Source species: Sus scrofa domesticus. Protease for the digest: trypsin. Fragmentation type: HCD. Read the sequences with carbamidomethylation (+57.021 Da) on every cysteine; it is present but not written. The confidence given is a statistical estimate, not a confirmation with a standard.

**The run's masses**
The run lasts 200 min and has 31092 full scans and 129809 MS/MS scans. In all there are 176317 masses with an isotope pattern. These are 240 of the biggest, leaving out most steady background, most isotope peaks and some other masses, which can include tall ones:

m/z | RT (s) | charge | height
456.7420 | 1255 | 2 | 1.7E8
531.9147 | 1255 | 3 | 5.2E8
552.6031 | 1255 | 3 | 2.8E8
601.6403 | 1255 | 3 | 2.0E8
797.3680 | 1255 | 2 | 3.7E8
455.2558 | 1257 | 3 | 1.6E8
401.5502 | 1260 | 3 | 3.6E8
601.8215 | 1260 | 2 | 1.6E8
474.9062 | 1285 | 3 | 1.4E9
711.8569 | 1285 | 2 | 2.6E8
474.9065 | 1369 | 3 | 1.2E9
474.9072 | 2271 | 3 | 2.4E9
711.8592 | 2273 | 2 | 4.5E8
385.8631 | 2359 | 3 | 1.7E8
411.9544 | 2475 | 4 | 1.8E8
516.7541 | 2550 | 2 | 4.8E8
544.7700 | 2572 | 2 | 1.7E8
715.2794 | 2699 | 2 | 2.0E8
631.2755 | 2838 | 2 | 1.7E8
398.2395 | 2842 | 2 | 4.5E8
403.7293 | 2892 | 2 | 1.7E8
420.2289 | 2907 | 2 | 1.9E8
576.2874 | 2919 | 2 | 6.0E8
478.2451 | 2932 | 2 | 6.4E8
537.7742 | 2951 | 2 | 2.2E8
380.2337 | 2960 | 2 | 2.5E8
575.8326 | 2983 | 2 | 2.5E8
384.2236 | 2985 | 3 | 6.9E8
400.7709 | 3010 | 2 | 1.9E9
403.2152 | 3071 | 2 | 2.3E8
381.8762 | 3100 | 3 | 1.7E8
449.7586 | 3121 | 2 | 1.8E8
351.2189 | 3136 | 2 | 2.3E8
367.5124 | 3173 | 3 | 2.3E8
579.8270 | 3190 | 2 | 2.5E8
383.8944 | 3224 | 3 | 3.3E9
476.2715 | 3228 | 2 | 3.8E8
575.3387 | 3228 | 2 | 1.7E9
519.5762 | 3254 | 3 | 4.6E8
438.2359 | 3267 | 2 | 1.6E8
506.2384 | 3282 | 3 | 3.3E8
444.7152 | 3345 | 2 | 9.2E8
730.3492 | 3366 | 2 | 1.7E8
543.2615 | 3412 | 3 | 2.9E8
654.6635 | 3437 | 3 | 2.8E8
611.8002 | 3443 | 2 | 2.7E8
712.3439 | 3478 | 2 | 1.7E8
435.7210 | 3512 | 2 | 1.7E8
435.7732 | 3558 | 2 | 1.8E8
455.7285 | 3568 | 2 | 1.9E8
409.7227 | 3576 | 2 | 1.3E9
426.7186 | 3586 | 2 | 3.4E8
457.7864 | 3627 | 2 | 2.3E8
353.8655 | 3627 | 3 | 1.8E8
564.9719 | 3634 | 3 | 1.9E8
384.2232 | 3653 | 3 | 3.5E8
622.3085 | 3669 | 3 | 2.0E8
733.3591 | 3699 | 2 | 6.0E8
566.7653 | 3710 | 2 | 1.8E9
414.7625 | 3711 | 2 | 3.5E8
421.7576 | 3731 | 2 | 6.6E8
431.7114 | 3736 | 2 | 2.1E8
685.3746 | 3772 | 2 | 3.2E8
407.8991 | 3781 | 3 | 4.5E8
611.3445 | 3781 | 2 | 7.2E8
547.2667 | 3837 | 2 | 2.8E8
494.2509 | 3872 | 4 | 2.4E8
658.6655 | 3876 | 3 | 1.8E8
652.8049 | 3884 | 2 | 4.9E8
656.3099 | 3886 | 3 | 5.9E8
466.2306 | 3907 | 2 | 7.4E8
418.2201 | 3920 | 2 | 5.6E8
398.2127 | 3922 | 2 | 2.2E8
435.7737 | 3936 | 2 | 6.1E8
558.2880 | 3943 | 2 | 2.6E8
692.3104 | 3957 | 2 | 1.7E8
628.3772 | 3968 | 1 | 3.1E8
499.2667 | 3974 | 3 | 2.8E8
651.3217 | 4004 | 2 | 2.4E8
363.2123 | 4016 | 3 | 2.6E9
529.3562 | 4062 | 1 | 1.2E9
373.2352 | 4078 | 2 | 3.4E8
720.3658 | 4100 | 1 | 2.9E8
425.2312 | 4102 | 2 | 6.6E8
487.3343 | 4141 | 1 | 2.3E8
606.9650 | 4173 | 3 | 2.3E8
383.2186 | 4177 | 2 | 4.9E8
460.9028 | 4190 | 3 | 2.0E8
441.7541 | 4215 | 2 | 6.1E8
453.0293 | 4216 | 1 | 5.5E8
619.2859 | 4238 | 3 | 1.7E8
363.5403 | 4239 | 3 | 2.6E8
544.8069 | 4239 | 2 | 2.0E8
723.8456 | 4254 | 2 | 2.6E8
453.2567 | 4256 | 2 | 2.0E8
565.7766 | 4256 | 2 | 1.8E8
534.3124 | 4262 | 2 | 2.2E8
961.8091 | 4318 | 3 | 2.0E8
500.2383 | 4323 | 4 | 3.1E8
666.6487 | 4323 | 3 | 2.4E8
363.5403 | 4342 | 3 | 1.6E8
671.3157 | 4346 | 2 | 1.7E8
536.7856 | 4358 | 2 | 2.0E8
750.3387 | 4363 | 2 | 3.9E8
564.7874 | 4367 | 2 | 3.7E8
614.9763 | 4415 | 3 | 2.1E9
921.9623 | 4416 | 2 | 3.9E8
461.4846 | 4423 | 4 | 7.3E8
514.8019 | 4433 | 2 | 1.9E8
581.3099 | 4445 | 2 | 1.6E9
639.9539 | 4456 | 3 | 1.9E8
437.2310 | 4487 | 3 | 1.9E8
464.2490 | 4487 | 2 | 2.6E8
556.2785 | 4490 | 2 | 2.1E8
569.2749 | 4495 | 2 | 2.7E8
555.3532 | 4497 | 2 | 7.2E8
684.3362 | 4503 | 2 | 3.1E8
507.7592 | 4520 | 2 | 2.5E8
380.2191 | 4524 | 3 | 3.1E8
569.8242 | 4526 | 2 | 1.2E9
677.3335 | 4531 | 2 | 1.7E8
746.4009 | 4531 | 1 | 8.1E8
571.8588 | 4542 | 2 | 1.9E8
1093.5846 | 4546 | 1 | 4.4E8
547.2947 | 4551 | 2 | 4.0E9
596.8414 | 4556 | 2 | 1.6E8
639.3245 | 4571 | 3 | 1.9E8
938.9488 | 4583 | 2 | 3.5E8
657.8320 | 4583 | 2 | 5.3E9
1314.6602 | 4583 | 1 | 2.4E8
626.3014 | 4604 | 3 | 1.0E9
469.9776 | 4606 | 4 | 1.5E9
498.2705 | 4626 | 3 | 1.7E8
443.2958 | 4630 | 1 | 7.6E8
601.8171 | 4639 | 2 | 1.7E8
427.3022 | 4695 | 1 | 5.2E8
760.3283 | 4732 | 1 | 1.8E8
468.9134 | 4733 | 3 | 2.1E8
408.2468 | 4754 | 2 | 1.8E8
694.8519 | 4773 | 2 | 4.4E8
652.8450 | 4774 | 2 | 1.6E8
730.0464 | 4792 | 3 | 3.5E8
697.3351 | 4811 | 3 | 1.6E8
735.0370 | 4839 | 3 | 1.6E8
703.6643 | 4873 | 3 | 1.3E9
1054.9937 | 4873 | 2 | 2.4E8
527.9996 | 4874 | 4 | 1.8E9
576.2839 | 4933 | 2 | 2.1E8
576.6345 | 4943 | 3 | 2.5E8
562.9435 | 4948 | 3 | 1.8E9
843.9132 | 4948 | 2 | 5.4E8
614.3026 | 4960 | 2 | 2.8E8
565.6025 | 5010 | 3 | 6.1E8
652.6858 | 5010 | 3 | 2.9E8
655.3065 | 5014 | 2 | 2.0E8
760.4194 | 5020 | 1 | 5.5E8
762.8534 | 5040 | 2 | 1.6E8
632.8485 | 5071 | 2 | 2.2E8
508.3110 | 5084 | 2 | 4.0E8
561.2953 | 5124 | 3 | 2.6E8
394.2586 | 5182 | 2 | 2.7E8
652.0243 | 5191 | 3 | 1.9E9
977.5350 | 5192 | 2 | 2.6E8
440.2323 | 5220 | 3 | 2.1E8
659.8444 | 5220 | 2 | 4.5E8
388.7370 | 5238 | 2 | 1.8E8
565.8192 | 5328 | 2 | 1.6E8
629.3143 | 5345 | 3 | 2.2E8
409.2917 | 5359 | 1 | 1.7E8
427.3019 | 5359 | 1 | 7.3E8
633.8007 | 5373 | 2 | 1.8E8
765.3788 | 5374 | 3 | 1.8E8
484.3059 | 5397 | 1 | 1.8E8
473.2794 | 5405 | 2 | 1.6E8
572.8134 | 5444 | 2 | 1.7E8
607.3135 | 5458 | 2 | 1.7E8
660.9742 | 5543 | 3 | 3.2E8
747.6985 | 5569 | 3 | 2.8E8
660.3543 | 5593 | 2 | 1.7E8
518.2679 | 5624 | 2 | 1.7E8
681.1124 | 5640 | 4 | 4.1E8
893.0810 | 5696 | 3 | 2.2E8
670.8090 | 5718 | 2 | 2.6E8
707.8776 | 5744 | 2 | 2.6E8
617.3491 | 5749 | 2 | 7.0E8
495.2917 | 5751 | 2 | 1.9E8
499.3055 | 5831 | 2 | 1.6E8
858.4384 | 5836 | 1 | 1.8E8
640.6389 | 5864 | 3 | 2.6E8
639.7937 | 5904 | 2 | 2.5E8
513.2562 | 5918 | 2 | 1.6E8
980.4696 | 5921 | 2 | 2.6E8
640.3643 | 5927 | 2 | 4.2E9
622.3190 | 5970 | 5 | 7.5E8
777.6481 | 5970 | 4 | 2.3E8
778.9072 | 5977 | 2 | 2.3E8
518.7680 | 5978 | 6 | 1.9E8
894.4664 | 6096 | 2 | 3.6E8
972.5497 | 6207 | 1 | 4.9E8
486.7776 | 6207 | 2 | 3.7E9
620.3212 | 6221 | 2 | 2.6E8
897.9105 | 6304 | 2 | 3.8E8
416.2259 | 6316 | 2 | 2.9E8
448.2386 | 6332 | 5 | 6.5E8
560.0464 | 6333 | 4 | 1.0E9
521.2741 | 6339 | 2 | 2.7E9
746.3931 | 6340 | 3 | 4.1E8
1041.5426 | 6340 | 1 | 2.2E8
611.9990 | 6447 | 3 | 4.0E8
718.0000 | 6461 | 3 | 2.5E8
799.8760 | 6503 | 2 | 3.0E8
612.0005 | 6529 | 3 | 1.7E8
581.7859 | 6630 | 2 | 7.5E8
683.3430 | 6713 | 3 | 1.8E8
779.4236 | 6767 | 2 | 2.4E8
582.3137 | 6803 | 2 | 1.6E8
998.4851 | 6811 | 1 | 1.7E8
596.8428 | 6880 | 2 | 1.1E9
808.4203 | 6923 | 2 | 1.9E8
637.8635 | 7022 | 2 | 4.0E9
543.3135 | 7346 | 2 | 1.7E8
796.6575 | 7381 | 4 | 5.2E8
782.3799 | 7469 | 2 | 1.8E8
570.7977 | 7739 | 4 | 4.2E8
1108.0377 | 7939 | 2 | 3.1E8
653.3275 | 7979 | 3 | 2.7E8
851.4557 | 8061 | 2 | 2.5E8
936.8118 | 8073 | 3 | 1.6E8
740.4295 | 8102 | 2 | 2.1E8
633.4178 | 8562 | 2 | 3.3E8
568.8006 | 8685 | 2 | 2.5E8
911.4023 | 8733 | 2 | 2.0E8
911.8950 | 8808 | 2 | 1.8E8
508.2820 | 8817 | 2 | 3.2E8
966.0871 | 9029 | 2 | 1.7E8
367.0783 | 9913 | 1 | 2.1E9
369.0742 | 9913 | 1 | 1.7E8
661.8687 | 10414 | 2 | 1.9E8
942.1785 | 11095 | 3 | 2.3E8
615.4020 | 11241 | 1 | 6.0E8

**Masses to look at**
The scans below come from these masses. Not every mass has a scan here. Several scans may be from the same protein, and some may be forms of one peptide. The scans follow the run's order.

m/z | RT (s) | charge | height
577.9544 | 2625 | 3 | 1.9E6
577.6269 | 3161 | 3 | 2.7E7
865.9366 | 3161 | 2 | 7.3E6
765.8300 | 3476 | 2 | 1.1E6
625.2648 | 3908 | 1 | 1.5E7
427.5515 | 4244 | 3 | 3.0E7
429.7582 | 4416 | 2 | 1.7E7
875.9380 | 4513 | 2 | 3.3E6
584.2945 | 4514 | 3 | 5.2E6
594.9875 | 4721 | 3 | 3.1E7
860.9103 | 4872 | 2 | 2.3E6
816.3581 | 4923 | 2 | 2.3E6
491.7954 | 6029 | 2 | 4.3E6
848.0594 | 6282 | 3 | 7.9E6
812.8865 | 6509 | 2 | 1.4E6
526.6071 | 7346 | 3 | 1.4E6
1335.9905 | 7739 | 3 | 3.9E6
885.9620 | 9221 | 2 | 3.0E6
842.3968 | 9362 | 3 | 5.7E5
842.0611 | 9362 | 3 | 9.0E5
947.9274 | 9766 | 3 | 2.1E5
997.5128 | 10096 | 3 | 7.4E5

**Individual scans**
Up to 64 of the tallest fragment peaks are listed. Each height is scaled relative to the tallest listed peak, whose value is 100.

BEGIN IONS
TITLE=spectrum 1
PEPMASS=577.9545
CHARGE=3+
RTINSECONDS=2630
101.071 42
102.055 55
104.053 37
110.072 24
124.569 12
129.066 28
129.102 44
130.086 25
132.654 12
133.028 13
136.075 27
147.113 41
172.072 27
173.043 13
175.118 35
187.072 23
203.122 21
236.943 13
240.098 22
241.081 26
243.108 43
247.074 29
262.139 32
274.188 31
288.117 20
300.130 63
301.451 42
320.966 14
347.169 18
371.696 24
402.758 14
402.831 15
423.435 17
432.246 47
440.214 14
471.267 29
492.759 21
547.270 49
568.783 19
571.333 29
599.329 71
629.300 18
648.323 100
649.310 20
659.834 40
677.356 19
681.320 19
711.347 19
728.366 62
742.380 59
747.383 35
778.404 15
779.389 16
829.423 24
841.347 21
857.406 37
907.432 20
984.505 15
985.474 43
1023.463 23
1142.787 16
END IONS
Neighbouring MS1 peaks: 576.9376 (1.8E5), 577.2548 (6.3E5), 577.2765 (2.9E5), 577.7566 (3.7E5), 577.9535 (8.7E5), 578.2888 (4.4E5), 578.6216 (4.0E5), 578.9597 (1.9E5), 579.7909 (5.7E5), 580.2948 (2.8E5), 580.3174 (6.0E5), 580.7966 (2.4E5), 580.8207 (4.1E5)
Matched peaks: y1 = 147.11, y2 = 262.14, y4 = 432.25, y5 = 547.27, y6 = 648.32, y7 = 747.38, b5 = 471.27, b6 = 599.33, b7 = 728.37, b8 = 857.41, b9 = 985.47, y1-H2O = 129.10, y1-NH3 = 130.09, b7-NH3 = 711.35, a6 = 571.33, int TN(+0.98)A = 288.12, immonium Q = 101.07, immonium E = 102.06
Possible identities:
1. RLGGSQEEQVTN(+0.98)AVDK, 99%
Source protein: Transaldolase (TALDO1, Q29593)

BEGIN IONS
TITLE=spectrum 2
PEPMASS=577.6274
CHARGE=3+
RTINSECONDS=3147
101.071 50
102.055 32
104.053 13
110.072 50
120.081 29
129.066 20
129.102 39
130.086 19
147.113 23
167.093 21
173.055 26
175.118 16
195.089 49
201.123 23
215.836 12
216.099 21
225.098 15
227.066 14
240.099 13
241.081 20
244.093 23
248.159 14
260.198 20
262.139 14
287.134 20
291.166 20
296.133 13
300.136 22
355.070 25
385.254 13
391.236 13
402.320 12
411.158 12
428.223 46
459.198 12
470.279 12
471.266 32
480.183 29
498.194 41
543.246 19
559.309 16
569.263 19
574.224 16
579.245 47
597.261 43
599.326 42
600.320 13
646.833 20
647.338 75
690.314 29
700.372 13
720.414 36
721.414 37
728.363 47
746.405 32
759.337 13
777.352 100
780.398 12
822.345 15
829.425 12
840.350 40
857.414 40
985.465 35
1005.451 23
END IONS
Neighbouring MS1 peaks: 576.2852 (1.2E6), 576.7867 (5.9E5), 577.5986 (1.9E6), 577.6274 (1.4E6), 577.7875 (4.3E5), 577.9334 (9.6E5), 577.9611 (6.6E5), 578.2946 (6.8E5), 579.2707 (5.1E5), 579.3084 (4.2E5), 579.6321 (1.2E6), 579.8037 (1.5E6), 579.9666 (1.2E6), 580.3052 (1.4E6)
Against scan 1, the neutral mass is about 0.98 Da lighter. The peaks in common include that scan's b5, b6, b7, b8, b9, y1 and y2. Shifted by that mass: scan 1's y6 to 647.34, y7 to 746.41.
Matched peaks: y1 = 147.11, y2 = 262.14, y6 = 647.34, y7 = 746.41, b5 = 471.27, b6 = 599.33, b7 = 728.36, b8 = 857.41, b9 = 985.47, y1-H2O = 129.10, y1-NH3 = 130.09, b6-H2O++ = 291.17, a7 = 700.37, int TNA = 287.13, immonium Q = 101.07, immonium E = 102.06
Possible identities:
1. RLGGSQEEQVTNAVDK, 99%
Source protein: Transaldolase (TALDO1, Q29593)

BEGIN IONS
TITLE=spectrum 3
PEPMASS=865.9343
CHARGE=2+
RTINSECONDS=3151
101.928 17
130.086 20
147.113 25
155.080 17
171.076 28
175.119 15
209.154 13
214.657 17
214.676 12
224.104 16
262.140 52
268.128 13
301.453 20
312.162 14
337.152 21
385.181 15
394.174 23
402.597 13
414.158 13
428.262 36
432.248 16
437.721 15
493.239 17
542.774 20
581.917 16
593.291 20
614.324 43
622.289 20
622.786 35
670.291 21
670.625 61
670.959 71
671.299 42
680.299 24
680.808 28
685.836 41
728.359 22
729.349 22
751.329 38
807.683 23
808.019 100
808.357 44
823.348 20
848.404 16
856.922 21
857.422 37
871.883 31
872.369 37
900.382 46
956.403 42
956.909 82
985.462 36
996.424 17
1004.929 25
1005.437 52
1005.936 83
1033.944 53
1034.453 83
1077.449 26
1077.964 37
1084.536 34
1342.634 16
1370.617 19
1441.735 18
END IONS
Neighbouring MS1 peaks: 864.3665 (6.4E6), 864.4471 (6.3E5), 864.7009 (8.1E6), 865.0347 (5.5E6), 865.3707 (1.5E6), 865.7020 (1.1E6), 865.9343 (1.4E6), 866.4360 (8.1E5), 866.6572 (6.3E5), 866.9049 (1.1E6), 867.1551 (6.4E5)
The same neutral mass as scan 2, at another charge and at about the same time. The peaks in common include scan 2's b7, b8, b9, y1 and y2.
Matched peaks: y1 = 147.11, y2 = 262.14, y4 = 432.25, b7 = 728.36, b8 = 857.42, b9 = 985.46, b9++ = 493.24, b10 = 1084.54, b10++ = 542.77, b11++ = 593.29, b13++ = 685.84, y1-NH3 = 130.09, y11-NH3++ = 622.29, p-H2O++ = 856.92
Possible identities:
1. RLGGSQEEQVTNAVDK, 99%
Source protein: Transaldolase (TALDO1, Q29593)

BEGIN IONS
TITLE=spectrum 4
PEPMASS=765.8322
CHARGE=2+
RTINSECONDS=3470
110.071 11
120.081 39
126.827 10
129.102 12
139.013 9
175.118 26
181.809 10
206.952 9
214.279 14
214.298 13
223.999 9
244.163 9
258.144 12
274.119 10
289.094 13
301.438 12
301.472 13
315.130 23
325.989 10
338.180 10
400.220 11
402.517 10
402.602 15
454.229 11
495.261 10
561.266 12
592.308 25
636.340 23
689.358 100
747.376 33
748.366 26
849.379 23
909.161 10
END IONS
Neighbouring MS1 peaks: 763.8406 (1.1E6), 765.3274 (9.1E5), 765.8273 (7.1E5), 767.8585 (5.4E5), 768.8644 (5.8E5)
Matched peaks: y4 = 495.26, y5 = 592.31, y6 = 689.36, y7 = 849.38, y1-H2O = 129.10, y2-NH3 = 258.14, b3-H2O = 274.12, immonium F = 120.08
Possible identities:
1. GSFTCQCPPGYQK picked at isotope +1, 90%
Source protein: EGF-containing fibulin-like extracellular matrix protein 1 (EFEMP1, A0A4X1WBU1)

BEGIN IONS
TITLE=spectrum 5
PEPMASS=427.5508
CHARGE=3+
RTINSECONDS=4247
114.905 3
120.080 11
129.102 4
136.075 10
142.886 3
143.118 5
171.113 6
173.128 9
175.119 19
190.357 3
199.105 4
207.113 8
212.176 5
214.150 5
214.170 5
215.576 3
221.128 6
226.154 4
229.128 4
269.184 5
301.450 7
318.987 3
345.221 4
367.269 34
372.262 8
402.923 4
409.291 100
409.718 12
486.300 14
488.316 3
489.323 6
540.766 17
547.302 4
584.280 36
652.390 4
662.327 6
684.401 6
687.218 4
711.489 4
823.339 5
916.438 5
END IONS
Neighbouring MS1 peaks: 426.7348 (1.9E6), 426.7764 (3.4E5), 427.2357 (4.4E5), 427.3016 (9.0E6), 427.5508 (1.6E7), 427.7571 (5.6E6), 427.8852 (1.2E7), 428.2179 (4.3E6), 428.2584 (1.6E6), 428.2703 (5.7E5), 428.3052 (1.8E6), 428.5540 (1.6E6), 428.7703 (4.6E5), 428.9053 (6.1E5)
Matched peaks: y1 = 175.12, y3 = 345.22, y5 = 547.30, y6 = 662.33, y7++ = 409.72, y9++ = 540.77, y10++ = 584.28, y2-NH3 = 229.13, y8-NH3 = 916.44, a2 = 173.13, immonium F = 120.08
Possible identities:
1. LSFDRDAMVAR, 99%
Source protein: Transaldolase (TALDO1, Q29593)

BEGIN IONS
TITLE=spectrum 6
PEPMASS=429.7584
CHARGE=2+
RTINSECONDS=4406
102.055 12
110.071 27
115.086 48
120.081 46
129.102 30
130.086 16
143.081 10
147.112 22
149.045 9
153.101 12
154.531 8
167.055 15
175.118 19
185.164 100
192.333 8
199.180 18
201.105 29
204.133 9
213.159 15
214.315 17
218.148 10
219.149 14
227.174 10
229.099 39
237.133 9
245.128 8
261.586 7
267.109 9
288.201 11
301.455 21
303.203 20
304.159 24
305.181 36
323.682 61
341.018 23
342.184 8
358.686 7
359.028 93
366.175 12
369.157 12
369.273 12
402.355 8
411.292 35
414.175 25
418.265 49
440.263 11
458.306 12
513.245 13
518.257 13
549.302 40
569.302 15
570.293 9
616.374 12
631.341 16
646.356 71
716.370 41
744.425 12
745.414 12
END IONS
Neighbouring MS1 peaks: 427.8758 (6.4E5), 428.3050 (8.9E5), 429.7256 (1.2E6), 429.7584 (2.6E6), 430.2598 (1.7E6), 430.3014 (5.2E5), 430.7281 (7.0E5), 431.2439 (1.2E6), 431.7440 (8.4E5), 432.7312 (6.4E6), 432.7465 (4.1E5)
Matched peaks: y1 = 147.11, y2 = 218.15, y3 = 305.18, y4 = 418.27, y5 = 549.30, y6 = 646.36, y6++ = 323.68, b2 = 213.16, y1-H2O = 129.10, y1-NH3 = 130.09, a2 = 185.16, int PML = 342.18
Possible identities:
1. LVPMLSAK, 99%
Source protein: Transaldolase (TALDO1, Q29593)

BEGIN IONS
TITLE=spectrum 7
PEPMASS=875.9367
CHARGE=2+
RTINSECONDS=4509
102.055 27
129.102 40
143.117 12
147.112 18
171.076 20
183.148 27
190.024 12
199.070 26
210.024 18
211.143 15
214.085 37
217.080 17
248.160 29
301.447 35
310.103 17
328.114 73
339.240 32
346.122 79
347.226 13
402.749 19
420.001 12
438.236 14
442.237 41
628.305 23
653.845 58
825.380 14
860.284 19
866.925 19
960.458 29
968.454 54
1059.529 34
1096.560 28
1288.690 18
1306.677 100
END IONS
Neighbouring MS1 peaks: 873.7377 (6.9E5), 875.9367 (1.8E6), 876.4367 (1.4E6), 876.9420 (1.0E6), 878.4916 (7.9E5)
Matched peaks: y1 = 147.11, y2 = 248.16, y3 = 347.23, y8 = 968.45, y9 = 1096.56, y11 = 1306.68, y11++ = 653.85, b2 = 217.08, b3 = 346.12, y1-H2O = 129.10, y11-H2O = 1288.69, b2-H2O = 199.07, b3-H2O = 328.11, a1 = 102.06, p-H2O++ = 866.93, int PL-CO = 183.15, int PL = 211.14
Possible identities:
1. ESEVPLKSEEFEVTK, 99%
Source protein: Myeloid derived growth factor (MYDGF, A0A4X1VS94)

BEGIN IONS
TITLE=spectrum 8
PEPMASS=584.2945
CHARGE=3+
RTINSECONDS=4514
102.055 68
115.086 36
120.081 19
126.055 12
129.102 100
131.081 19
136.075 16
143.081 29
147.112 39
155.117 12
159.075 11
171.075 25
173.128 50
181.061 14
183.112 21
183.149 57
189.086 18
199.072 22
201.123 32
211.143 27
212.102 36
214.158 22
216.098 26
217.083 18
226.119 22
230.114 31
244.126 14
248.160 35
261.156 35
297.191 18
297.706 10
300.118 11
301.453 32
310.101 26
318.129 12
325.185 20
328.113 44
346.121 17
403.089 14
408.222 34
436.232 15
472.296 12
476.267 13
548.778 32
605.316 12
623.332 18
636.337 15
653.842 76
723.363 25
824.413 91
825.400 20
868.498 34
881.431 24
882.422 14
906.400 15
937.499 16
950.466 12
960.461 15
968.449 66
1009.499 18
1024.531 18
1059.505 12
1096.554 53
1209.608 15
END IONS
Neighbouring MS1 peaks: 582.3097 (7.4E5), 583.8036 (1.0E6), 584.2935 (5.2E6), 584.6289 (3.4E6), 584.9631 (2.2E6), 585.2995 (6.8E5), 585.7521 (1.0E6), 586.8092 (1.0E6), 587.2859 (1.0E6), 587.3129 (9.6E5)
The same neutral mass as scan 7, in a different charge state and at about the same time. The peaks in common include that scan's b2, b3, y1, y2, y8, y9 and y11++.
Matched peaks: y1 = 147.11, y2 = 248.16, y4 = 476.27, y5 = 623.33, y7 = 881.43, y8 = 968.45, y9 = 1096.55, y9++ = 548.78, y10 = 1209.61, y10++ = 605.32, y11++ = 653.84, b2 = 217.08, b3 = 346.12, y1-H2O = 129.10, b2-H2O = 199.07, b3-H2O = 328.11, a1 = 102.06, a2 = 189.09, a3 = 318.13, immonium F = 120.08
Possible identities:
1. ESEVPLKSEEFEVTK, 99%
Source protein: Myeloid derived growth factor (MYDGF, A0A4X1VS94)
Looks chimeric with: AASITSEVFNK (2+), giving b2 = 143.08, b3 = 230.11, y2 = 261.16, y3 = 408.22, y6 = 723.36, y7 = 824.41, y8 = 937.50, y9 = 1024.53

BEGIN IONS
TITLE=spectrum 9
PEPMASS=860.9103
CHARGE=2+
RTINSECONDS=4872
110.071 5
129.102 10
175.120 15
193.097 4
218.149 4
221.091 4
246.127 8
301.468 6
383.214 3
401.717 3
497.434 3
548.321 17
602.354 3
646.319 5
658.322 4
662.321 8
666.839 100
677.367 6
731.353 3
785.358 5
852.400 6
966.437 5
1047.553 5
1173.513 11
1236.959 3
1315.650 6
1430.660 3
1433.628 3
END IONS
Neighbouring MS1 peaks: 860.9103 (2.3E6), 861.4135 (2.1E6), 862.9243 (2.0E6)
Matched peaks: y1 = 175.12, y4 = 548.32, y5 = 677.37, y7 = 966.44, y10++ = 666.84, b9 = 1173.51, b11 = 1433.63, y10-NH3 = 1315.65, y10-NH3++ = 658.32, y11-NH3 = 1430.66, a2 = 246.13, p-NH3++ = 852.40
Possible identities:
1. CIDPIRCEEPYLR, 99%
Source protein: Fibulin-5 (FBLN5, A0A8D1IY11)

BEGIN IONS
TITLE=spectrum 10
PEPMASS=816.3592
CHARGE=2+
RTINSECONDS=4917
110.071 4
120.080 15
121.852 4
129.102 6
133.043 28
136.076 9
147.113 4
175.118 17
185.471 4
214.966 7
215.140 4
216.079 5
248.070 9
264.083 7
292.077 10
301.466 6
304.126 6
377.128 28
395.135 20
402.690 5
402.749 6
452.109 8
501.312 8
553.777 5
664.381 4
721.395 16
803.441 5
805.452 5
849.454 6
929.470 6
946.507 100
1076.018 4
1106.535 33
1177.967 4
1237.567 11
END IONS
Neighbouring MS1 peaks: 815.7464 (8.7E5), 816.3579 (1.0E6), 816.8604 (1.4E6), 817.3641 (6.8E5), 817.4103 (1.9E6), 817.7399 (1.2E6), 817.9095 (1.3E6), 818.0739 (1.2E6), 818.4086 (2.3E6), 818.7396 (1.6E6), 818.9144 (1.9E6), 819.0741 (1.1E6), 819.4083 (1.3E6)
Matched peaks: y1 = 175.12, y4 = 501.31, y5 = 664.38, y6 = 721.40, y7 = 849.45, y8 = 946.51, y9 = 1106.54, y9++ = 553.78, y10 = 1237.57, b3 = 395.14, y8-NH3 = 929.47, b3-H2O = 377.13, int SC = 248.07, int CM-CO = 264.08, int CM = 292.08, int CMC = 452.11, immonium F = 120.08, immonium C(cam) = 133.04, immonium Y = 136.08
Possible identities:
1. FSCMCPQGYQVVR, 99%
Source protein: EGF-containing fibulin-like extracellular matrix protein 1 (EFEMP1, A0A4X1WBU1)

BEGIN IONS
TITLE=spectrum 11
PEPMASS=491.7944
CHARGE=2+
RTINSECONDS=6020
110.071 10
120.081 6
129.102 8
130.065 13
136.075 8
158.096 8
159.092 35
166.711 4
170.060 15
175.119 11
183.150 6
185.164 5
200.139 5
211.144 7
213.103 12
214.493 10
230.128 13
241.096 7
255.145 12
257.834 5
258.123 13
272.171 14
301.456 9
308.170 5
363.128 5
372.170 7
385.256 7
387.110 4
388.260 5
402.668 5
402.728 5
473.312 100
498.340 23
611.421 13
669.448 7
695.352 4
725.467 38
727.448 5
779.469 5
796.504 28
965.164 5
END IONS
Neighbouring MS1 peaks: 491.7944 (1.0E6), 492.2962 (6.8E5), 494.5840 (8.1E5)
Matched peaks: y1 = 175.12, y2 = 272.17, y3 = 385.26, y4 = 498.34, y5 = 611.42, y6 = 725.47, y7 = 796.50, b2 = 258.12, b3 = 372.17, y2-NH3 = 255.15, a2 = 230.13, int LP-CO = 183.15, int LP = 211.14, immonium W = 159.09
Possible identities:
1. WANIILPR, 99%
Source protein: Isoamyl acetate-hydrolyzing esterase 1 homolog (IAH1, A0A4X1UDS8)

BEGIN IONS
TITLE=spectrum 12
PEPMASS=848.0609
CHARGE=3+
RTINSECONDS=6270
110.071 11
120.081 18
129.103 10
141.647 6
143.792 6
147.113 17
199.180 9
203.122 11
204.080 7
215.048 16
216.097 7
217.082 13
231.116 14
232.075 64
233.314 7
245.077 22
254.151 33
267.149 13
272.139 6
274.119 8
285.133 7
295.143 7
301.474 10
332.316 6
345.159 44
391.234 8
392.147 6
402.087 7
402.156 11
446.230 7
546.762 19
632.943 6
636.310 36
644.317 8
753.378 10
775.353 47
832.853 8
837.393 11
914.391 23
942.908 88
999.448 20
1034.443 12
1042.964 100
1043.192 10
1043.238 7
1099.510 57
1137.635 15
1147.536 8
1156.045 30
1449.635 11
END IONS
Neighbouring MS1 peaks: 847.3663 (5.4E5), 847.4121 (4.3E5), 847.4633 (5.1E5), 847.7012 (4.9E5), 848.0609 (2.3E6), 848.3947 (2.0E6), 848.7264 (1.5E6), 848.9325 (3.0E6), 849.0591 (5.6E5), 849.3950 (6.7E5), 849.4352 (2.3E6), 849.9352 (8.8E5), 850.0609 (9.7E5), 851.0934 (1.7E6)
Matched peaks: y5 = 636.31, y9++ = 546.76, y13++ = 775.35, y15++ = 914.39, y16++ = 942.91, y17++ = 999.45, y18++ = 1042.96, y19++ = 1099.51, y20++ = 1156.05, b2 = 232.08, b3 = 345.16, y2-NH3 = 272.14, y18-NH3++ = 1034.44, y20-NH3++ = 1147.54, a2 = 204.08, immonium F = 120.08
Possible identities:
1. ACLISLGYDVENDRQGDAEFNR, 90%
Source protein: Actinin, alpha 4 (ACTN4, A0A0B8S0C5)

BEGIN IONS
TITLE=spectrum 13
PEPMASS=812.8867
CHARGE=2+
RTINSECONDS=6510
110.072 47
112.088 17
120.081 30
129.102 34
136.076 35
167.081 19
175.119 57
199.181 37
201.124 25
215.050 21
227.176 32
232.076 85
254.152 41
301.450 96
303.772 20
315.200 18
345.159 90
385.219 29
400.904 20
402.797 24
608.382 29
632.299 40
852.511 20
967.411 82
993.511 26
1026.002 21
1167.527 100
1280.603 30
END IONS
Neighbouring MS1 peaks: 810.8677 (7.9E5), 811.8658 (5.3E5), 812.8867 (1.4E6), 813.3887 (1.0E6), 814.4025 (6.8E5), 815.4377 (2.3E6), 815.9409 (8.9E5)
Matched peaks: y1 = 175.12, y5 = 632.30, y8 = 967.41, y10 = 1167.53, y11 = 1280.60, b2 = 232.08, b3 = 345.16, int LI-CO = 199.18, int IS = 201.12, int LI = 227.18, immonium R-NH3 = 112.09, immonium Y = 136.08
Possible identities:
1. ACLISLGYDVENDR, 90%
Source protein: Actinin, alpha 4 (ACTN4, A0A0B8S0C5)

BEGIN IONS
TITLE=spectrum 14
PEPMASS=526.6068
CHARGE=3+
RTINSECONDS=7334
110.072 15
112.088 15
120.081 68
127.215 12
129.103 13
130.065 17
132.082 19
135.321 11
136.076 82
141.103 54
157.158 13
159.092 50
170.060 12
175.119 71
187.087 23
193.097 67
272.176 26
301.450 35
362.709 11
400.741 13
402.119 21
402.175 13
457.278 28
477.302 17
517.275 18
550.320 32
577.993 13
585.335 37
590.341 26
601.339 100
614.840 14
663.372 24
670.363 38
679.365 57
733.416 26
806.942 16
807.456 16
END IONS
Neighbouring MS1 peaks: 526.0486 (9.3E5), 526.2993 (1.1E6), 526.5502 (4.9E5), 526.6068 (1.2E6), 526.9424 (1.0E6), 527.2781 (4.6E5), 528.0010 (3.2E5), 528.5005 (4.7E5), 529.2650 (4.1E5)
Matched peaks: y1 = 175.12, y6++ = 400.74, y7++ = 457.28, y8++ = 550.32, y9++ = 614.84, y10++ = 679.37, y5-NH3 = 670.36, a2 = 193.10, immonium R-NH3 = 112.09, immonium Y = 136.08, immonium W = 159.09
Possible identities:
1. GYEEWLLNEIRR, 95%
Source protein: Actinin, alpha 4 (ACTN4, A0A0B8S0C5)

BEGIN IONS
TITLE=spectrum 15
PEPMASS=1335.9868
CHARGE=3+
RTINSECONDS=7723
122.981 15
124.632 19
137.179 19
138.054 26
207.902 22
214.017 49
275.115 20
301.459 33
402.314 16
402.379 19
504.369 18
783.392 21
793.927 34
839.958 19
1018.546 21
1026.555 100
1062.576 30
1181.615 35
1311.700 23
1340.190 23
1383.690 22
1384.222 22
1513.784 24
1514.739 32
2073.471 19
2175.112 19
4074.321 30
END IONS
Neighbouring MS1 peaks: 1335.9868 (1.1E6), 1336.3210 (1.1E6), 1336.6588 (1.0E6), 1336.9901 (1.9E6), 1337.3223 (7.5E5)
Matched peaks: y13++ = 793.93, y18++ = 1026.56, y24++ = 1311.70, y25++ = 1340.19, y28++ = 1513.78
Possible identities:
1. GPYSNPYSNPYSGPYPAAAPPLSAPNYPTISRPLICR, 60%
Source protein: Fibulin-5 (FBLN5, A0A8D1IY11), if the peptide is right

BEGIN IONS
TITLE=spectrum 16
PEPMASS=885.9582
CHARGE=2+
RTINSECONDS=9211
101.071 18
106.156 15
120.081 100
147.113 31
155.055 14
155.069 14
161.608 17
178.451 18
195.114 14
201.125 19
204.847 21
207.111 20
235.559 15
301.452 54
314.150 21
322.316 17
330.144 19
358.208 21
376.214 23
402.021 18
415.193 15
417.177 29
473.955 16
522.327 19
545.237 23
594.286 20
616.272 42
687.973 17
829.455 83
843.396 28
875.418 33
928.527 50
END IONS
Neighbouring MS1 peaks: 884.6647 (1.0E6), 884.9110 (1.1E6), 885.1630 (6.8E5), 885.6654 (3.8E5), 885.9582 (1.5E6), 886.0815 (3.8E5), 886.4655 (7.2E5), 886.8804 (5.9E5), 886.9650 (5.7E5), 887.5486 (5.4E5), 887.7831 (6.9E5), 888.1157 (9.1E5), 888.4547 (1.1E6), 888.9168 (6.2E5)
Matched peaks: y1 = 147.11, y3 = 376.21, y7 = 829.46, y8 = 928.53, b3 = 330.14, b4 = 417.18, b5 = 545.24, b6 = 616.27, b8 = 843.40, y3-H2O = 358.21, immonium Q = 101.07, immonium F = 120.08
Possible identities:
1. (-17.03)-QFASQANIVGPWIQTK, 99%
Source protein: Actinin, alpha 4 (ACTN4, A0A0B8S0C5)

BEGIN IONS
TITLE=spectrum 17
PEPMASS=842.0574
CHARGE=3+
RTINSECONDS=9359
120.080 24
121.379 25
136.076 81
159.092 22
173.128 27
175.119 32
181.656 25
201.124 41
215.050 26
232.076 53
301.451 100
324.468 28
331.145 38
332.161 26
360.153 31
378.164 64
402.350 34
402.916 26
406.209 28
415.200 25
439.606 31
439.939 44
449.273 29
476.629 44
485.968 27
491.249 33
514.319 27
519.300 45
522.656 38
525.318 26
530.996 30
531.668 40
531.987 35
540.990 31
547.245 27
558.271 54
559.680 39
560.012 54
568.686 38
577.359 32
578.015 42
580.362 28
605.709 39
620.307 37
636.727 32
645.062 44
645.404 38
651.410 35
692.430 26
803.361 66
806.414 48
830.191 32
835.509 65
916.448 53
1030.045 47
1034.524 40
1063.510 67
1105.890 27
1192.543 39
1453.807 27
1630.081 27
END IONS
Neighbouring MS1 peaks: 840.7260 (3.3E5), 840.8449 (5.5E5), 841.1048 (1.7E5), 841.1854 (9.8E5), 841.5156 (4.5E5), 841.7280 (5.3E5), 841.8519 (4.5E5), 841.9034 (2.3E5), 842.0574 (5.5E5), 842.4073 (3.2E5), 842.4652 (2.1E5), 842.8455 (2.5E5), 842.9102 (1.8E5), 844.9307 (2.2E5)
Matched peaks: y3 = 406.21, y4 = 519.30, y6 = 806.41, y8 = 1034.52, b2 = 232.08, b3 = 331.15, b5 = 558.27, immonium W = 159.09
Possible identities:
1. ACVQVAQDCGTDALDLWTLMQK picked at isotope +1, 75%
2. ACVQVAQ(+0.98)DCGTDALDLWTLMQK, 10%
Deamidation and a 13C precursor both add about 1 Da.
Source protein: Isoamyl acetate-hydrolyzing esterase 1 homolog (IAH1, A0A4X1UDS8)

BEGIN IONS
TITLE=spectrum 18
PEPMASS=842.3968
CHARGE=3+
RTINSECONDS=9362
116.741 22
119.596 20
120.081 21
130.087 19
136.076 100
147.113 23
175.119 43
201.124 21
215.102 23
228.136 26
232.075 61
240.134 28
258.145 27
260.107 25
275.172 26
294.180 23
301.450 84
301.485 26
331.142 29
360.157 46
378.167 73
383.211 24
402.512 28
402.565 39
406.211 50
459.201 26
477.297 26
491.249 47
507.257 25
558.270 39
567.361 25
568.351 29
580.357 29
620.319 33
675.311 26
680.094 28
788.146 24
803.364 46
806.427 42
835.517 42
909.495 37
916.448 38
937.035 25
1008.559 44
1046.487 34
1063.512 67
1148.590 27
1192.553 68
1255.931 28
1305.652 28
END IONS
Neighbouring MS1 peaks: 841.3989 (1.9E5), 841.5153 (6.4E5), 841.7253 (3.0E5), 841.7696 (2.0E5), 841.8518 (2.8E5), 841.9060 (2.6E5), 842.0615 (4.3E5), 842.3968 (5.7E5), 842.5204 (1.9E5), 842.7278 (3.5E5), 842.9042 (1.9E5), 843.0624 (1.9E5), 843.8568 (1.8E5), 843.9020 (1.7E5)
Matched peaks: y1 = 147.11, y2 = 275.17, y3 = 406.21, y6 = 806.43, b2 = 232.08, b3 = 331.14, b4 = 459.20, b5 = 558.27, y1-NH3 = 130.09, y2-NH3 = 258.15
Possible identities:
1. ACVQVAQDCGTDALDLWTLMQK picked at isotope +2, 90%
Source protein: Isoamyl acetate-hydrolyzing esterase 1 homolog (IAH1, A0A4X1UDS8)

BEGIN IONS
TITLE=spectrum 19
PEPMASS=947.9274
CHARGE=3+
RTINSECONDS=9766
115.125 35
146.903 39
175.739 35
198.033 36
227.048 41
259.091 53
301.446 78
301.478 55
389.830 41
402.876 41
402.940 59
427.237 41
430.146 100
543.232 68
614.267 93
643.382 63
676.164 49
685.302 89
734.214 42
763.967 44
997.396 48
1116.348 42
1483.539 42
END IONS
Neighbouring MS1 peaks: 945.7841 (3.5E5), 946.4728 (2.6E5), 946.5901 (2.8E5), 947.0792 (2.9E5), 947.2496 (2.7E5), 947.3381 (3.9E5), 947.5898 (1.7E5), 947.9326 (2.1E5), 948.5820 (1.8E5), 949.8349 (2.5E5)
Matched peaks: no assignments
Possible identities: not identified

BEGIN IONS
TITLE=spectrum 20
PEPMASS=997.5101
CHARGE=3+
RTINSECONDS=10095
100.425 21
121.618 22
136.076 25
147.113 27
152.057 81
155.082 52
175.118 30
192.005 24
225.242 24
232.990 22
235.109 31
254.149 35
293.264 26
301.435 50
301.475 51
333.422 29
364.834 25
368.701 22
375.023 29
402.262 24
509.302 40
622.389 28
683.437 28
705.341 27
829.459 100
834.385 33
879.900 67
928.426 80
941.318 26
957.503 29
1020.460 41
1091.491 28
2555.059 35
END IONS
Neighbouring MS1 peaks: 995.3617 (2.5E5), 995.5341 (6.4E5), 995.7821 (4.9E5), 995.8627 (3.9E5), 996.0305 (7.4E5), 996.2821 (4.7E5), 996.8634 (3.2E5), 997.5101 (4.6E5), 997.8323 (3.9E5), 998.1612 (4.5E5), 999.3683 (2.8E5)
Matched peaks: y1 = 175.12, y5 = 705.34, y6 = 834.39, y7 = 1020.46, y8 = 1091.49, y14++ = 879.90, y15++ = 928.43, int GVP = 254.15
Possible identities:
1. AAGVPAAGLVLITPPPLCEAAWEQECLR picked at isotope +1, 90%
Source protein: Isoamyl acetate-hydrolyzing esterase 1 homolog (IAH1, A0A4X1UDS8)

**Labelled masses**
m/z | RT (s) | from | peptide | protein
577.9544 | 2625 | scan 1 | RLGGSQEEQVTN(+0.98)AVDK | TALDO1
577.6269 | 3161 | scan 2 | RLGGSQEEQVTNAVDK | TALDO1
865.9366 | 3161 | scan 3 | RLGGSQEEQVTNAVDK | TALDO1
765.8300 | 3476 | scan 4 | GSFTCQCPPGYQK picked at isotope +1 | EFEMP1
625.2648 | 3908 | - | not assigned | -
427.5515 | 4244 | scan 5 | LSFDRDAMVAR | TALDO1
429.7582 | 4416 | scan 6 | LVPMLSAK | TALDO1
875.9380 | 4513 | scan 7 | ESEVPLKSEEFEVTK | MYDGF
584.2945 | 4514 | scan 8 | ESEVPLKSEEFEVTK | MYDGF
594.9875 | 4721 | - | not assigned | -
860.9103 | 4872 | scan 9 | CIDPIRCEEPYLR | FBLN5
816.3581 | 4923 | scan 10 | FSCMCPQGYQVVR | EFEMP1
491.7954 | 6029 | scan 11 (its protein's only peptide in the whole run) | WANIILPR | IAH1 (rests on one peptide)
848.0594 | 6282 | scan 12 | ACLISLGYDVENDRQGDAEFNR | ACTN4
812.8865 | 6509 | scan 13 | ACLISLGYDVENDR | ACTN4
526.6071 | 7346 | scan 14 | GYEEWLLNEIRR | ACTN4
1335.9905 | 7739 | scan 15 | GPYSNPYSNPYSGPYPAAAPPLSAPNYPTISRPLICR (uncertain) | FBLN5, if the peptide is right
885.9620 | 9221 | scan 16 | (-17.03)-QFASQANIVGPWIQTK | ACTN4
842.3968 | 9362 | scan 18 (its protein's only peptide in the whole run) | ACVQVAQDCGTDALDLWTLMQK picked at isotope +2 | IAH1 (rests on one peptide)
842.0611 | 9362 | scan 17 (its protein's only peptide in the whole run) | ACVQVAQDCGTDALDLWTLMQK picked at isotope +1 (uncertain) | IAH1 (rests on one peptide)
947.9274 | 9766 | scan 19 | not assigned | -
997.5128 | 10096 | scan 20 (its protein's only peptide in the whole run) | AAGVPAAGLVLITPPPLCEAAWEQECLR picked at isotope +1 | IAH1 (rests on one peptide)

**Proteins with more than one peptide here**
- Scans 1, 2, 3, 5 and 6: 3 peptides of Transaldolase (TALDO1, Q29593). These scans cover residues 71-86, 111-121 and 270-277 of its 337 residues.
- Scans 4 and 10: 2 peptides of EGF-containing fibulin-like extracellular matrix protein 1 (EFEMP1, A0A4X1WBU1). These scans cover residues 298-310 and 419-431 of its 596 residues.
- Scans 11, 17, 18 and 20: 3 peptides of Isoamyl acetate-hydrolyzing esterase 1 homolog (IAH1, A0A4X1UDS8). These scans cover residues 67-74, 126-153 and 171-192 of its 255 residues.
- Scans 12, 13, 14 and 16: 4 peptides of Actinin, alpha 4 (ACTN4, A0A0B8S0C5). These scans cover residues 396-407, 653-668 and 792-813 of its 911 residues.